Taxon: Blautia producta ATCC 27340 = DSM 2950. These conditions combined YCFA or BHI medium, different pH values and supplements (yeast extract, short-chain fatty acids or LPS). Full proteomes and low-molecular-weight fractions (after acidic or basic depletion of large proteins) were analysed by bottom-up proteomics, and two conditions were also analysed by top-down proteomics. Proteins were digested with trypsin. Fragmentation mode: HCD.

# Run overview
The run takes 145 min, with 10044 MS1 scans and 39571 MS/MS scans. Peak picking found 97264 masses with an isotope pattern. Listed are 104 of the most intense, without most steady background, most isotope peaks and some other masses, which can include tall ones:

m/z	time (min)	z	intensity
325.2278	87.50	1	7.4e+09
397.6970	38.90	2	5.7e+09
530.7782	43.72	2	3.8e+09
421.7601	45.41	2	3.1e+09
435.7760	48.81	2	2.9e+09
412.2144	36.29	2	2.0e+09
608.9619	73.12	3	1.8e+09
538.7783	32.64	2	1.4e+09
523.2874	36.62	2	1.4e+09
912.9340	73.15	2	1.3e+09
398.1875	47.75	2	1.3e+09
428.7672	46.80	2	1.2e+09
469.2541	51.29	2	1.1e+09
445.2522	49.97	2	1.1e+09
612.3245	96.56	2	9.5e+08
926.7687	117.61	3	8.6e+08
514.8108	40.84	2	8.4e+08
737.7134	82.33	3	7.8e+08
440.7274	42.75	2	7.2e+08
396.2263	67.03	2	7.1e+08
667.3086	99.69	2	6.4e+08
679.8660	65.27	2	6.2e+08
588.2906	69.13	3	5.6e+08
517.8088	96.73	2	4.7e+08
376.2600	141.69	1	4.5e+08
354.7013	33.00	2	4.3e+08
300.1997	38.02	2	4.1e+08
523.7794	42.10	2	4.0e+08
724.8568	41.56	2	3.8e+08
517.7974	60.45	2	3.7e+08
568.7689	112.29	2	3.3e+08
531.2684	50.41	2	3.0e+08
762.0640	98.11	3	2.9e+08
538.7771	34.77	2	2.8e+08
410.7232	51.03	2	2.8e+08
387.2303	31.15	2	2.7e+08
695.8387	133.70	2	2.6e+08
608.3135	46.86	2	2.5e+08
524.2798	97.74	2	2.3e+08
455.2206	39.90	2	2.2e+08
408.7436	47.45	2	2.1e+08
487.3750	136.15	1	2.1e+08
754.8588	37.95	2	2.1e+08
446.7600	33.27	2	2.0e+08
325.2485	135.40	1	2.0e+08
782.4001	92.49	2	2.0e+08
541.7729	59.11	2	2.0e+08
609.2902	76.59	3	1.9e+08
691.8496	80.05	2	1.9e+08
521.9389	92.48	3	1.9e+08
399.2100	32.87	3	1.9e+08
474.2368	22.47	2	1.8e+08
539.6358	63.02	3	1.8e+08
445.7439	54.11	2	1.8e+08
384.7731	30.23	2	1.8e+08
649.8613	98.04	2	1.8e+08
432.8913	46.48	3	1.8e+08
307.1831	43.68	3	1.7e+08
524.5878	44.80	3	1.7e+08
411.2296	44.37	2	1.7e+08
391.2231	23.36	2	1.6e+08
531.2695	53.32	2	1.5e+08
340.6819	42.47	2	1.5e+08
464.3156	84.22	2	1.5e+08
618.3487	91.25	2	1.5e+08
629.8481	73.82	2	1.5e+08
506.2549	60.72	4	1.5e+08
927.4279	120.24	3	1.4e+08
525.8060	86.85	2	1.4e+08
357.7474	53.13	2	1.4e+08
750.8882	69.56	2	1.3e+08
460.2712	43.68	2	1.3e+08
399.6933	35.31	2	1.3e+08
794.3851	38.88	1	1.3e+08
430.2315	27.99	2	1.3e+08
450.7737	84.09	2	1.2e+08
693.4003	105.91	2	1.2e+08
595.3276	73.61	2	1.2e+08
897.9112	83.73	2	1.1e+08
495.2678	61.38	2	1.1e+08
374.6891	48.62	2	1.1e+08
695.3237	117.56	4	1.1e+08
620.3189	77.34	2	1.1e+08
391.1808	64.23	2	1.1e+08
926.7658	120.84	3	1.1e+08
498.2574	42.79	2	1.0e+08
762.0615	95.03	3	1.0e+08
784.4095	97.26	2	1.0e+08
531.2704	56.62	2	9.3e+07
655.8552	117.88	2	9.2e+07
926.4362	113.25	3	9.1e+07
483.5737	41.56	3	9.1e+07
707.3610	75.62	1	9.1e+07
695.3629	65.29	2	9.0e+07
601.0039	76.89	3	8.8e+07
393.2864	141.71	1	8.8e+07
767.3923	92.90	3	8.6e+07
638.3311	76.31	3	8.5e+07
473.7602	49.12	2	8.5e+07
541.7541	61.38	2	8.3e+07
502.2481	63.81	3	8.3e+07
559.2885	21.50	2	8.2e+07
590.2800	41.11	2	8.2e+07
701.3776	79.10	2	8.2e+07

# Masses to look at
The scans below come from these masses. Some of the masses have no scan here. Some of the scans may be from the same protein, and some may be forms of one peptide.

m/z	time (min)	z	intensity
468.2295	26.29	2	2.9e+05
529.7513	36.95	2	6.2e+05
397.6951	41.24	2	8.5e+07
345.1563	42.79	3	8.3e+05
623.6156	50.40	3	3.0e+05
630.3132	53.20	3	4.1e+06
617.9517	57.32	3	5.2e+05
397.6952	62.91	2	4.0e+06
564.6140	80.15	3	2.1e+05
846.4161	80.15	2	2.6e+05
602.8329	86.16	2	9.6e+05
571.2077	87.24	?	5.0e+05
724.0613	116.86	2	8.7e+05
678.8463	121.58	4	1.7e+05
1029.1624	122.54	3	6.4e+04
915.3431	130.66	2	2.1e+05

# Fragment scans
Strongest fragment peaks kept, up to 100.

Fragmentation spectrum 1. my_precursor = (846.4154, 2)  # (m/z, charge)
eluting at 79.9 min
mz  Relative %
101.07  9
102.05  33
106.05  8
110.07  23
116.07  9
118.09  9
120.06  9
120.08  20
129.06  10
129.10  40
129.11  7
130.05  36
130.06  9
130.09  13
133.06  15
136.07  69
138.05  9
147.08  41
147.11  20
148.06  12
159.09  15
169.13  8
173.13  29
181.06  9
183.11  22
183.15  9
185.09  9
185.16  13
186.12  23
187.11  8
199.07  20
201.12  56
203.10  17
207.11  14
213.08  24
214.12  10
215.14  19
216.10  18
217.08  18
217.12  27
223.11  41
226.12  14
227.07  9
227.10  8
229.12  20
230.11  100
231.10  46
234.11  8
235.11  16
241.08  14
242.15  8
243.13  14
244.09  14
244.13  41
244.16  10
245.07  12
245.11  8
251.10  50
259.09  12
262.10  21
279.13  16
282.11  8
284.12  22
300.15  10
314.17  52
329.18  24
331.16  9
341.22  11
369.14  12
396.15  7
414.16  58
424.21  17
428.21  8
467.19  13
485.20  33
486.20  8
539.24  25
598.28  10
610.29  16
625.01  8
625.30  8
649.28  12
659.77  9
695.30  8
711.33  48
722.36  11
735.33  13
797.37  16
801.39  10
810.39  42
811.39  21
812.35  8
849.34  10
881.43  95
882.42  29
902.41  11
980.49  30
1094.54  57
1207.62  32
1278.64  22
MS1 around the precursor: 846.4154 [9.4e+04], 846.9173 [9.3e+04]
ID: SYYALNVAVTADNYK
P(correct): 99%
Source protein: Substrate-binding domain-containing protein (GXM18_24940, A0ABX6JE27)
Annotation:
y1-H2O: 129.10
y1-NH3: 130.09
imm(Y): 136.07
y1: 147.11
a2: 223.11
b2: 251.10
b3-H2O: 396.15
b3: 414.16
y3: 424.21
b4-H2O: 467.19
b4: 485.20
y4: 539.24
b5: 598.28
y5: 610.29
b6-NH3: 695.30
y6: 711.33
y7: 810.39
b7: 811.39
y8: 881.43
b8: 882.42
y9: 980.49
y10: 1094.54
y11: 1207.62

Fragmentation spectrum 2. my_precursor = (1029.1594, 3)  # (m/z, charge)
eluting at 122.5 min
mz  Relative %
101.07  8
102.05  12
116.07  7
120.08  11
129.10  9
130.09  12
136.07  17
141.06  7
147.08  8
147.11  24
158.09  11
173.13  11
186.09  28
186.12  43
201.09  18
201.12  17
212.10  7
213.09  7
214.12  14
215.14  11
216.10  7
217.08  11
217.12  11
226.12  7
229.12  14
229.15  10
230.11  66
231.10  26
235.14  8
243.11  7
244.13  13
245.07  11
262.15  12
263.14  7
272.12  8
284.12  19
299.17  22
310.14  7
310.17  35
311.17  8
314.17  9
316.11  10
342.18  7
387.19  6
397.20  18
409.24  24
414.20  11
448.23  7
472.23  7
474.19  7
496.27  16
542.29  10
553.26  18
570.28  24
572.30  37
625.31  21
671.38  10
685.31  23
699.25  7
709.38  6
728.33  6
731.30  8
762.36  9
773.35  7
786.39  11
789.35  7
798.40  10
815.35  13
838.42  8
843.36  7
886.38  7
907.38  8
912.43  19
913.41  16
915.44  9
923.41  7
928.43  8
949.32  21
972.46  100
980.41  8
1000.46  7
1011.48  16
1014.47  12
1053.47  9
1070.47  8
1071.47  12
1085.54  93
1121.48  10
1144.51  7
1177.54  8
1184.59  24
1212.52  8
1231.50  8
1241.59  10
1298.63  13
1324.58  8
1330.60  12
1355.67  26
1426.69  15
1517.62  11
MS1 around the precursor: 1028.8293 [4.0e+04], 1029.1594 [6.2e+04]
ID: NALDGVDIDTGIGTADEAGNVLGEDVYVYK isolated at M+2
P(correct): 98%
Source protein: Substrate-binding domain-containing protein (GXM18_24940, A0ABX6JE27)
Annotation:
imm(E): 102.05
y1-H2O: 129.10
y1-NH3: 130.09
imm(Y): 136.07
y2-NH3(2+): 147.08
y1: 147.11
a2: 158.09
b2: 186.09
internal NV-CO: 186.12
internal EA: 201.09
internal LD-CO: 201.12
internal GTA-H2O: 212.10
internal NV: 214.12
internal DT: 217.08
internal LD: 229.12
internal GTA: 230.11
internal VY-CO: 235.14
internal AGN: 243.11
internal DE: 245.07
internal VY: 263.14
internal DGV: 272.12
b3: 299.17
y2: 310.17
internal ADE: 316.11
internal AGNV: 342.18
internal IDTG: 387.19
y3: 409.24
b4: 414.20
a6: 542.29
b6-NH3: 553.26
b6: 570.28
y4: 572.30
y5: 671.38
b7: 685.31
y6: 786.39
b8: 798.40
b9: 913.41
y7: 915.44
y8: 972.46
b10: 1014.47
b11-H2O: 1053.47
y9: 1085.54
b12: 1184.59
b13: 1241.59
y25-NH3(2+): 1298.63
y12: 1355.67
y13: 1426.69

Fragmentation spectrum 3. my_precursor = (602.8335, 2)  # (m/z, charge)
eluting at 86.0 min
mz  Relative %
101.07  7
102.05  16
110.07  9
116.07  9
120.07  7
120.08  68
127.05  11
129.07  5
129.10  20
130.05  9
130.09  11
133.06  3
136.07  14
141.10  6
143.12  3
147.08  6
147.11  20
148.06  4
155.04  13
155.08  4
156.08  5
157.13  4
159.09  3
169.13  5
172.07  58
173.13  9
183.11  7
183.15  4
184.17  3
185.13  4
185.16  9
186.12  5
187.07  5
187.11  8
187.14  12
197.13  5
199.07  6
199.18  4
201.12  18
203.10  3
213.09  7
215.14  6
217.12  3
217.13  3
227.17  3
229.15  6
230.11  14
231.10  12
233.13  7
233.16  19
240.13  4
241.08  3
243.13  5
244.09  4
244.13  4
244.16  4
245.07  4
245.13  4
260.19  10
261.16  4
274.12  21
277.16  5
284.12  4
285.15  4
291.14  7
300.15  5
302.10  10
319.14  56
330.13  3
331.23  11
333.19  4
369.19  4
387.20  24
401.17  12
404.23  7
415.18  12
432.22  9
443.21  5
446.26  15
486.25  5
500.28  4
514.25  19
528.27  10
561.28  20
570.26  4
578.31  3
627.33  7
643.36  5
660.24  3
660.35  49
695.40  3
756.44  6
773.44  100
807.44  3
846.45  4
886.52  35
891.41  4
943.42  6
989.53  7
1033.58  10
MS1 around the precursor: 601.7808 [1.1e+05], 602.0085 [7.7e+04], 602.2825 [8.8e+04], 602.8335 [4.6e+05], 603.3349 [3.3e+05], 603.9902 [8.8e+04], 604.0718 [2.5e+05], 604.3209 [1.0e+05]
ID: GNFILVDDAIK
P(correct): 99%
Source protein: DUF5659 domain-containing protein (GXM18_07920, A0ABX6J9F9)
Annotation:
imm(F): 120.08
y1-H2O: 129.10
y1-NH3: 130.09
y1: 147.11
b2-NH3: 155.04
internal AI-CO: 157.13
b2: 172.07
internal AI: 185.13
internal DA: 187.07
internal IL-CO: 199.18
internal IL: 227.17
internal FI-CO: 233.16
y2: 260.19
internal FI: 261.16
a3: 291.14
internal DAI: 300.15
internal DDA: 302.10
b3: 319.14
internal VDD: 330.13
y3: 331.23
internal VDDA: 401.17
a4: 404.23
internal DDAI: 415.18
b4: 432.22
y4: 446.26
y5: 561.28
y6: 660.35
y7: 773.44
y8: 886.52
y9: 1033.58

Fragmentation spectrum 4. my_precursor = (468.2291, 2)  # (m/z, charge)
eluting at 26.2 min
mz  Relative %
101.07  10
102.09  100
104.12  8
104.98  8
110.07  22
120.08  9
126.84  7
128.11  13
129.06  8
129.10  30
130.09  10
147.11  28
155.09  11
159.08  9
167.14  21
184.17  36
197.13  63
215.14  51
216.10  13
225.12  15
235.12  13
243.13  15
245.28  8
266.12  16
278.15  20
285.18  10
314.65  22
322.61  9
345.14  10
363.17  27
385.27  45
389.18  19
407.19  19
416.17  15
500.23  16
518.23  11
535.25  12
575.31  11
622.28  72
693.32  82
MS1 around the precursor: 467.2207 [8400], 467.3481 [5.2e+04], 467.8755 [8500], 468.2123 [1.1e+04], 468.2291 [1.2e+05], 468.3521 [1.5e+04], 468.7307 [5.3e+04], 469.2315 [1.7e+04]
ID: ELASQEMK
P(correct): 99%
Source protein: Substrate-binding domain-containing protein (GXM18_24940, A0ABX6JE27)
Annotation:
imm(Q): 101.07
y1-H2O: 129.10
y1-NH3: 130.09
y1: 147.11
a2: 215.14
b2-H2O: 225.12
b2: 243.13
y2: 278.15
internal SQE: 345.14
y3-H2O: 389.18
y3: 407.19
internal ASQE: 416.17
y4-NH3: 518.23
y4: 535.25
y5: 622.28
y6: 693.32

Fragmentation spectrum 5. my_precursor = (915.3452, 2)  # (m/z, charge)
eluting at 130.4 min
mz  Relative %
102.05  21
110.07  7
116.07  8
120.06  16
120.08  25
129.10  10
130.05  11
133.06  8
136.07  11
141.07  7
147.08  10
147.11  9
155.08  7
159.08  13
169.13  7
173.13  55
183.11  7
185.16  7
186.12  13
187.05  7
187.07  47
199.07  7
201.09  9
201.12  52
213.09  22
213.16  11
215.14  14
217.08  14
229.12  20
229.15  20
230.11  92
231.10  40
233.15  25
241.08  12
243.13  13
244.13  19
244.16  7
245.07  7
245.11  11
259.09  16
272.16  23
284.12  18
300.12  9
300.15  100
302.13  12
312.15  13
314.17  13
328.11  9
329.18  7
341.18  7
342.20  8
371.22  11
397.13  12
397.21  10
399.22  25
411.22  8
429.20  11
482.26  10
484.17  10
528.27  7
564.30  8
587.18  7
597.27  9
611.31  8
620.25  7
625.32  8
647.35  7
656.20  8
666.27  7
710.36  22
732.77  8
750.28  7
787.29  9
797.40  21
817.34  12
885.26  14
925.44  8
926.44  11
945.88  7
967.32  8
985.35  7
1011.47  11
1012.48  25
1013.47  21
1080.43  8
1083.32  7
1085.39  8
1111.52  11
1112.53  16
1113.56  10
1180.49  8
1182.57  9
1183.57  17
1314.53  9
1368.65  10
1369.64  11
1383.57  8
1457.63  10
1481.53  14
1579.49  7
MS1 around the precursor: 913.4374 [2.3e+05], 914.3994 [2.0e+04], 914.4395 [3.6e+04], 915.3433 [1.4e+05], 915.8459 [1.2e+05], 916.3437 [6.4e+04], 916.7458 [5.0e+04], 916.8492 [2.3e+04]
ID: no peptide assigned

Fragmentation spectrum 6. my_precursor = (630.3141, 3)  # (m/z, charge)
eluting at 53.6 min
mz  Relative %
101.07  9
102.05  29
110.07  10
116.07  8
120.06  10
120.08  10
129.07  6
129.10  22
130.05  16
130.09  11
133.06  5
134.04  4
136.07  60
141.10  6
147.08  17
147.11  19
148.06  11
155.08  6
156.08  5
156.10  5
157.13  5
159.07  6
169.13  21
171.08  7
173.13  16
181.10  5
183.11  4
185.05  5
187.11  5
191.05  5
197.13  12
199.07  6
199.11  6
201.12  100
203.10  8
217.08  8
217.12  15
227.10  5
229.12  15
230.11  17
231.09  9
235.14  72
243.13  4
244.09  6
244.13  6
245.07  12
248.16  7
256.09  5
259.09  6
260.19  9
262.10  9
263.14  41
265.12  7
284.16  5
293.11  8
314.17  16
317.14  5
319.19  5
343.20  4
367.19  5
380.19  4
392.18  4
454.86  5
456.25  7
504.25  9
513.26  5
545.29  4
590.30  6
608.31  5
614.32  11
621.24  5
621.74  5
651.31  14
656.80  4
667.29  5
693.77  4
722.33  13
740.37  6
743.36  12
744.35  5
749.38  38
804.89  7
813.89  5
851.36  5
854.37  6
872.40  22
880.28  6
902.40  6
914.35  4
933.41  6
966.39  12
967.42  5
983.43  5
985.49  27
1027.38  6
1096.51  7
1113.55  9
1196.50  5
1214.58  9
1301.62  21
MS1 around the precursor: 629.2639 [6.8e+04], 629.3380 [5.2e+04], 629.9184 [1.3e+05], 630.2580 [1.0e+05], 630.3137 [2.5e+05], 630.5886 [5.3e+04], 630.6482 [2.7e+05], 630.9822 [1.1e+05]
ID: VYEPVSTQLEESAHATK
P(correct): 99%
Source protein: Substrate-binding domain-containing protein (GXM18_24940, A0ABX6JE27)
Annotation:
imm(Q): 101.07
imm(E): 102.05
imm(H): 110.07
y2-NH3(2+): 116.07
y1-H2O: 129.10
y1-NH3: 130.09
imm(Y): 136.07
y1: 147.11
a2: 235.14
y2: 248.16
b2: 263.14
internal PVS: 284.16
internal STQ: 317.14
y3: 319.19
internal TQL: 343.20
b3: 392.18
y4: 456.25
internal PVSTQ: 513.26
y6: 614.32
y12(2+): 651.31
y14-H2O(2+): 740.37
y7: 743.36
y14(2+): 749.38
y15-H2O(2+): 804.89
y15(2+): 813.89
y8: 872.40
y9: 985.49
y10-NH3: 1096.51
y10: 1113.55
y11: 1214.58
y12: 1301.62

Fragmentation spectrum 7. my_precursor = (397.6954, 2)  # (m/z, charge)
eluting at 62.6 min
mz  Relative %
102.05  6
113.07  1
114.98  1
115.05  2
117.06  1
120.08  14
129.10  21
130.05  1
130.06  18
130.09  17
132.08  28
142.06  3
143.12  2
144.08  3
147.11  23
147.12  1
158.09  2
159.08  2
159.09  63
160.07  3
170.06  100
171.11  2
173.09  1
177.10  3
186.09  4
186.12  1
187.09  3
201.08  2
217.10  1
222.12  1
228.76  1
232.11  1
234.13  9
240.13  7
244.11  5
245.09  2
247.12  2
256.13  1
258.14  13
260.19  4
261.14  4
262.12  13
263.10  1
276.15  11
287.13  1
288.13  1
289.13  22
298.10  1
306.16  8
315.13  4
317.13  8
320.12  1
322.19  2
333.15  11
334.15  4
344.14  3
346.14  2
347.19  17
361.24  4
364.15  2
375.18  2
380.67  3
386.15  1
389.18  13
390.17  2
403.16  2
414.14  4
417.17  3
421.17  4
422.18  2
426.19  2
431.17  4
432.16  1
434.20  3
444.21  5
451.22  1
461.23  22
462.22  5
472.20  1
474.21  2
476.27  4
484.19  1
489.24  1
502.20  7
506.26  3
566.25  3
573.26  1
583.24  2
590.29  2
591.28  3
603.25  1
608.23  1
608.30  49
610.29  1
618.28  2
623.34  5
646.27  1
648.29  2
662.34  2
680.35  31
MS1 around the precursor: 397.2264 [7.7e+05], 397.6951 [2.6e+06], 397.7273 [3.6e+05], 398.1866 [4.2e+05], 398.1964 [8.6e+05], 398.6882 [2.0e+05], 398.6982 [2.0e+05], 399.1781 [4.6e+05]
ID: WGSCLTK
P(correct): 35%
Source protein: Triosephosphate isomerase (GXM18_13660, A0ABX6J8V6), if the peptide is right
Annotation:
y1-H2O: 129.10
y1-NH3: 130.09
y1: 147.11
imm(W): 159.09
b2: 244.11
y3: 361.24
p-NH3(2+): 389.18
y6-H2O: 590.29
y6-NH3: 591.28
y6: 608.30
b6: 648.29

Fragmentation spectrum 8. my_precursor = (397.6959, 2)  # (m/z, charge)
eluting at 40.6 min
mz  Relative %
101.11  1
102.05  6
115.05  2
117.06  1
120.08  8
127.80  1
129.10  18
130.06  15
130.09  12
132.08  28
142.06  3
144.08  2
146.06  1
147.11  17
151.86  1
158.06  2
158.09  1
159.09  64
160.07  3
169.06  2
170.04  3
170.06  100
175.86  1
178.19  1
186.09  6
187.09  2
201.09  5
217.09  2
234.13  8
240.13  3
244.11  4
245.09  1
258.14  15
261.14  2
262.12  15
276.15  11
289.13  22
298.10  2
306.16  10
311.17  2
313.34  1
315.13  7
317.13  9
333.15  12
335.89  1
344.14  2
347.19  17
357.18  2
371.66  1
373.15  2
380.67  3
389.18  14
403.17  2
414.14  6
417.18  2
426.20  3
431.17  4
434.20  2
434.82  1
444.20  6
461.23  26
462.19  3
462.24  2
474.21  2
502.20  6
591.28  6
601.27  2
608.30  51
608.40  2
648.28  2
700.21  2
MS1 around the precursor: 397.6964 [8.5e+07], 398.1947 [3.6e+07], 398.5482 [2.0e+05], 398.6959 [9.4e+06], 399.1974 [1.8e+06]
ID: no confident match

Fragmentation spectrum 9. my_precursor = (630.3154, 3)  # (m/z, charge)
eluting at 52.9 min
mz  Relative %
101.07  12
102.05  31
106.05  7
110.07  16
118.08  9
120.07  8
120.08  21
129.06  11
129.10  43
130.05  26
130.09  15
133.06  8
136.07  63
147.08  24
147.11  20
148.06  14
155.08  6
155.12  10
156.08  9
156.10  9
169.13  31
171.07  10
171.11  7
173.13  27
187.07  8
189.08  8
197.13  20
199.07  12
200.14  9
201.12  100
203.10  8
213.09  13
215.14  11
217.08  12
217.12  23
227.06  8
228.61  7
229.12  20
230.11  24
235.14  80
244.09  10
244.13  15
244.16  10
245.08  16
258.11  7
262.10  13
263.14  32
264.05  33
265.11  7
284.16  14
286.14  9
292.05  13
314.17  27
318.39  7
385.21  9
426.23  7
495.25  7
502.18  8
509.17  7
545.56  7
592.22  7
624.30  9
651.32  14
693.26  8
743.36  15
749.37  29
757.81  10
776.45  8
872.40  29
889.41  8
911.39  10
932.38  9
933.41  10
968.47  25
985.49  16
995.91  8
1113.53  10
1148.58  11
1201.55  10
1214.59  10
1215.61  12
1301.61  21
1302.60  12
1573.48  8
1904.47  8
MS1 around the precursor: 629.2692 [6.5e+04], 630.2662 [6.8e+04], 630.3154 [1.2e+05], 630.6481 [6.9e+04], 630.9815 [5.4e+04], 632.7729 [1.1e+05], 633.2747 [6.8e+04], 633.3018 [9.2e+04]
The same precursor as scan 6. Shared peaks include scan 6's y7, y8, y9, y10, y11, y12, y12(2+) and y14(2+).
ID: VYEPVSTQLEESAHATK
P(correct): 99%
Source protein: Substrate-binding domain-containing protein (GXM18_24940, A0ABX6JE27)
Annotation:
imm(Q): 101.07
imm(E): 102.05
imm(H): 110.07
y1-H2O: 129.10
y1-NH3: 130.09
imm(Y): 136.07
y1: 147.11
a2: 235.14
b2: 263.14
internal PVS: 284.16
internal PVST: 385.21
p-H2O(3+): 624.30
y12(2+): 651.32
y7: 743.36
y14(2+): 749.37
y8: 872.40
y9-NH3: 968.47
y9: 985.49
y10: 1113.53
y11: 1214.59
y12: 1301.61

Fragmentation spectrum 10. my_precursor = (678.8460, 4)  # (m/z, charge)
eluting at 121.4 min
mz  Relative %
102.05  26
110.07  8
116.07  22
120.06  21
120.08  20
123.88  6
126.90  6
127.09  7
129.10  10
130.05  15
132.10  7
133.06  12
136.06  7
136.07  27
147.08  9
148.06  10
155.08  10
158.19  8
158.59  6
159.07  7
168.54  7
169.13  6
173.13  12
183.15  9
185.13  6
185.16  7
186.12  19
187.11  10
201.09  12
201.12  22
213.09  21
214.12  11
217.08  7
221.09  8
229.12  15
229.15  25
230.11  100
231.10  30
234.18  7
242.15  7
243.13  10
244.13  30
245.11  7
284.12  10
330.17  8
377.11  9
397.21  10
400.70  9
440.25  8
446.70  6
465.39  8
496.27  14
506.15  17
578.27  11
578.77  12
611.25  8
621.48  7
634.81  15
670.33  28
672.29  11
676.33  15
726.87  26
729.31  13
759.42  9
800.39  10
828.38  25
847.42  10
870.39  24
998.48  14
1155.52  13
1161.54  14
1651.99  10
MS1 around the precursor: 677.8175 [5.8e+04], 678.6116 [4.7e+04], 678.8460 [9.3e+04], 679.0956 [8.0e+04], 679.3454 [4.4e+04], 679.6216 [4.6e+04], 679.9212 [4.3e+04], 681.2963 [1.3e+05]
ID: IDRN(+0.98)GDGVIGYVLAIGDIGHN(+0.98)DSIAR
P(correct): 85%
Source protein: Substrate-binding domain-containing protein (GXM18_24940, A0ABX6JE27)
Annotation:
imm(H): 110.07
imm(Y): 136.07
a2: 201.12
b2: 229.12
internal AIG: 242.15
y11(2+): 578.27
y12(2+): 634.81
y13(2+): 670.33
b6: 672.29
y6: 676.33
y14(2+): 726.87
b7: 729.31
b8: 828.38
y8: 870.39
b10: 998.48
y11: 1155.52
b11: 1161.54

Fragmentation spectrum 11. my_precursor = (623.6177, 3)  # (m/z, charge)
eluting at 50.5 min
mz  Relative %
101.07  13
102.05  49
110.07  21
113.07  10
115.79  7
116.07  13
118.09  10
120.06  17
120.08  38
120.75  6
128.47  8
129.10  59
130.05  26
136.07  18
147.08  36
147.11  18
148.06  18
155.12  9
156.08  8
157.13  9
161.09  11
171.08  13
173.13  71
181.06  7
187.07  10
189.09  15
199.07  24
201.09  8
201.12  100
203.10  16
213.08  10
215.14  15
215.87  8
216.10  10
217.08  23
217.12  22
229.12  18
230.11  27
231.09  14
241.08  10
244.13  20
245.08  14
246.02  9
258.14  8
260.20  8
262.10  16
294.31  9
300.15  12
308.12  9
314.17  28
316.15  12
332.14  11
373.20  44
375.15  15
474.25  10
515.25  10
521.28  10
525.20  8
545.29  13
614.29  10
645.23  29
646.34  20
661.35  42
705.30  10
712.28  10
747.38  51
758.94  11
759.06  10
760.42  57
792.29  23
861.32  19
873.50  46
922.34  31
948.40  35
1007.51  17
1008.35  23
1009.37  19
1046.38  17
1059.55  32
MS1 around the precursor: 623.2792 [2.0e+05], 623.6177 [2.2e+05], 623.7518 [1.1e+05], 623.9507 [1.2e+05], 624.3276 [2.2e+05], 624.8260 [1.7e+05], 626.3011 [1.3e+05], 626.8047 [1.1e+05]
ID: HM(+15.99)TGSDFSEITTATPEK isolated at M+1
P(correct): 98%
Source protein: Large ribosomal subunit protein uL2 (rplB, A0ABX6JFF9)
Annotation:
imm(E): 102.05
imm(H): 110.07
imm(F): 120.08
y1-H2O: 129.10
y1: 147.11
b4-H2O(2+): 213.08
y4-NH3(2+): 229.12
y2-H2O: 258.14
y3: 373.20
y4: 474.25
y5: 545.29
b6: 645.23
y6: 646.34
y7: 747.38
b7: 792.29
b8-H2O: 861.32
b9: 1008.35

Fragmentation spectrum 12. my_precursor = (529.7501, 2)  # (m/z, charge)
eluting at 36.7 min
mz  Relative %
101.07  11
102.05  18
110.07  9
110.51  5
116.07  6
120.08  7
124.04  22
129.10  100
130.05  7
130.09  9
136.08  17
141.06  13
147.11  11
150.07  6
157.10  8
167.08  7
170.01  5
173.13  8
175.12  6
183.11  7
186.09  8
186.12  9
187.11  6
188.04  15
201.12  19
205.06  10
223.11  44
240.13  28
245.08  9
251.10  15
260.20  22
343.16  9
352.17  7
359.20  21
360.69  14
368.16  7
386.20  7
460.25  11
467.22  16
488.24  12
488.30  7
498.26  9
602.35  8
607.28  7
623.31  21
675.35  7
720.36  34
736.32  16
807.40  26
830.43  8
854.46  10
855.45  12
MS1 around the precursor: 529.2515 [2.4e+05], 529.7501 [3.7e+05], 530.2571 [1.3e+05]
ID: SYSPYTPSR isolated at M+1
P(correct): 99%
Source protein: Large ribosomal subunit protein uL2 (rplB, A0ABX6JFF9)
Annotation:
imm(Y): 136.08
y1: 175.12
a2: 223.11
b2: 251.10
y6-NH3(2+): 352.17
y3: 359.20
y6(2+): 360.69
y4: 460.25
y5: 623.31
y6: 720.36
y7: 807.40

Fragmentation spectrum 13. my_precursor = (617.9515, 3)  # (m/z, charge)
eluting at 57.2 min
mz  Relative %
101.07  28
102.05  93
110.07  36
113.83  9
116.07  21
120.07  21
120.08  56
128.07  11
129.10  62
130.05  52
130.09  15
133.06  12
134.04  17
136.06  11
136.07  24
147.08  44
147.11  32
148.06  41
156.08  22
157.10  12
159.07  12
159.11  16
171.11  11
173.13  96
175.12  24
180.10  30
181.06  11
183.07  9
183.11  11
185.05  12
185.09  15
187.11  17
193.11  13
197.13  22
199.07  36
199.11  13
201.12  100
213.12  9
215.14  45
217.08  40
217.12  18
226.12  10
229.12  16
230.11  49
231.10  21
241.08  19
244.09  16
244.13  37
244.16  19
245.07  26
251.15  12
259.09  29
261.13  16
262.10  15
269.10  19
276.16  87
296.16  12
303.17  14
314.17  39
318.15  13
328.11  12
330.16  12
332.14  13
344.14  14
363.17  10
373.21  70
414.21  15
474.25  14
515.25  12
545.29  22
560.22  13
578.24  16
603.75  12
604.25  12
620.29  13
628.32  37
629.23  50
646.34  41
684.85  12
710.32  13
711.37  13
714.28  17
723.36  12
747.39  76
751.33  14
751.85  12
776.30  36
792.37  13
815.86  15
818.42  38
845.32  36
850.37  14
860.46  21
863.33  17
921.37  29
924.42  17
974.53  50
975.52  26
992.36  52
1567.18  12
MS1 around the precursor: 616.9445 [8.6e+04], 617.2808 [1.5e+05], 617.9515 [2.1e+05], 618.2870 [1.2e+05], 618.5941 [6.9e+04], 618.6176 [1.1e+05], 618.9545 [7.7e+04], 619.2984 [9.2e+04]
ID: HMTGSDFSEITTATPEK
P(correct): 99%
Source protein: Large ribosomal subunit protein uL2 (rplB, A0ABX6JFF9)
Annotation:
imm(E): 102.05
imm(H): 110.07
imm(F): 120.08
y1-H2O: 129.10
y1-NH3: 130.09
y1: 147.11
y3(2+): 187.11
y4-NH3(2+): 229.12
b2: 269.10
internal SEI: 330.16
y3: 373.21
y4: 474.25
y5: 545.29
b11(2+): 603.75
b11(2+)+i: 604.25
y6-H2O: 628.32
b6: 629.23
y6: 646.34
y7: 747.39
b7: 776.30
y15(2+): 792.37
b8-H2O: 845.32
y8: 860.46
b8: 863.33

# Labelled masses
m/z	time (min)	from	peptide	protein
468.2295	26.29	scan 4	ELASQEMK	Substrate-binding domain-containing protein (A0ABX6JE27)
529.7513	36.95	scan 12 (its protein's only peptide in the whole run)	SYSPYTPSR isolated at M+1	rplB (rests on one peptide)
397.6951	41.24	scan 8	not assigned	-
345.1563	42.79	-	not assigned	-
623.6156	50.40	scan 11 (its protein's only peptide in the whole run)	HM(+15.99)TGSDFSEITTATPEK isolated at M+1	rplB (rests on one peptide)
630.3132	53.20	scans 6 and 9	VYEPVSTQLEESAHATK	Substrate-binding domain-containing protein (A0ABX6JE27)
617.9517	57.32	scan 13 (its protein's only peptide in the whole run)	HMTGSDFSEITTATPEK	rplB (rests on one peptide)
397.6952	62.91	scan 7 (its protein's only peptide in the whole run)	WGSCLTK (only a guess)	Triosephosphate isomerase (A0ABX6J8V6), if the peptide is right (rests on one peptide)
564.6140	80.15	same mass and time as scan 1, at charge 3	SYYALNVAVTADNYK	Substrate-binding domain-containing protein (A0ABX6JE27)
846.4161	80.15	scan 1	SYYALNVAVTADNYK	Substrate-binding domain-containing protein (A0ABX6JE27)
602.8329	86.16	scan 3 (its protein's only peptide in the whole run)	GNFILVDDAIK	DUF5659 domain-containing protein (A0ABX6J9F9) (rests on one peptide)
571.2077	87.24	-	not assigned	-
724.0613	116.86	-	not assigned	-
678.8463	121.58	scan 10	IDRN(+0.98)GDGVIGYVLAIGDIGHN(+0.98)DSIAR	Substrate-binding domain-containing protein (A0ABX6JE27)
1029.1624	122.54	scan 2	NALDGVDIDTGIGTADEAGNVLGEDVYVYK isolated at M+2	Substrate-binding domain-containing protein (A0ABX6JE27)
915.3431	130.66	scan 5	not assigned	-

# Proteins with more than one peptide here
- Scans 1, 2, 4, 6, 9 and 10: 5 peptides of Substrate-binding domain-containing protein (GXM18_24940, A0ABX6JE27). These scans cover residues 111-136, 186-193, 284-313, 318-332 and 340-356 of its 434 residues.
- Scans 11, 12 and 13: 2 peptides of Large ribosomal subunit protein uL2 (rplB, A0ABX6JFF9). These scans cover residues 5-13 and 15-31 of its 281 residues.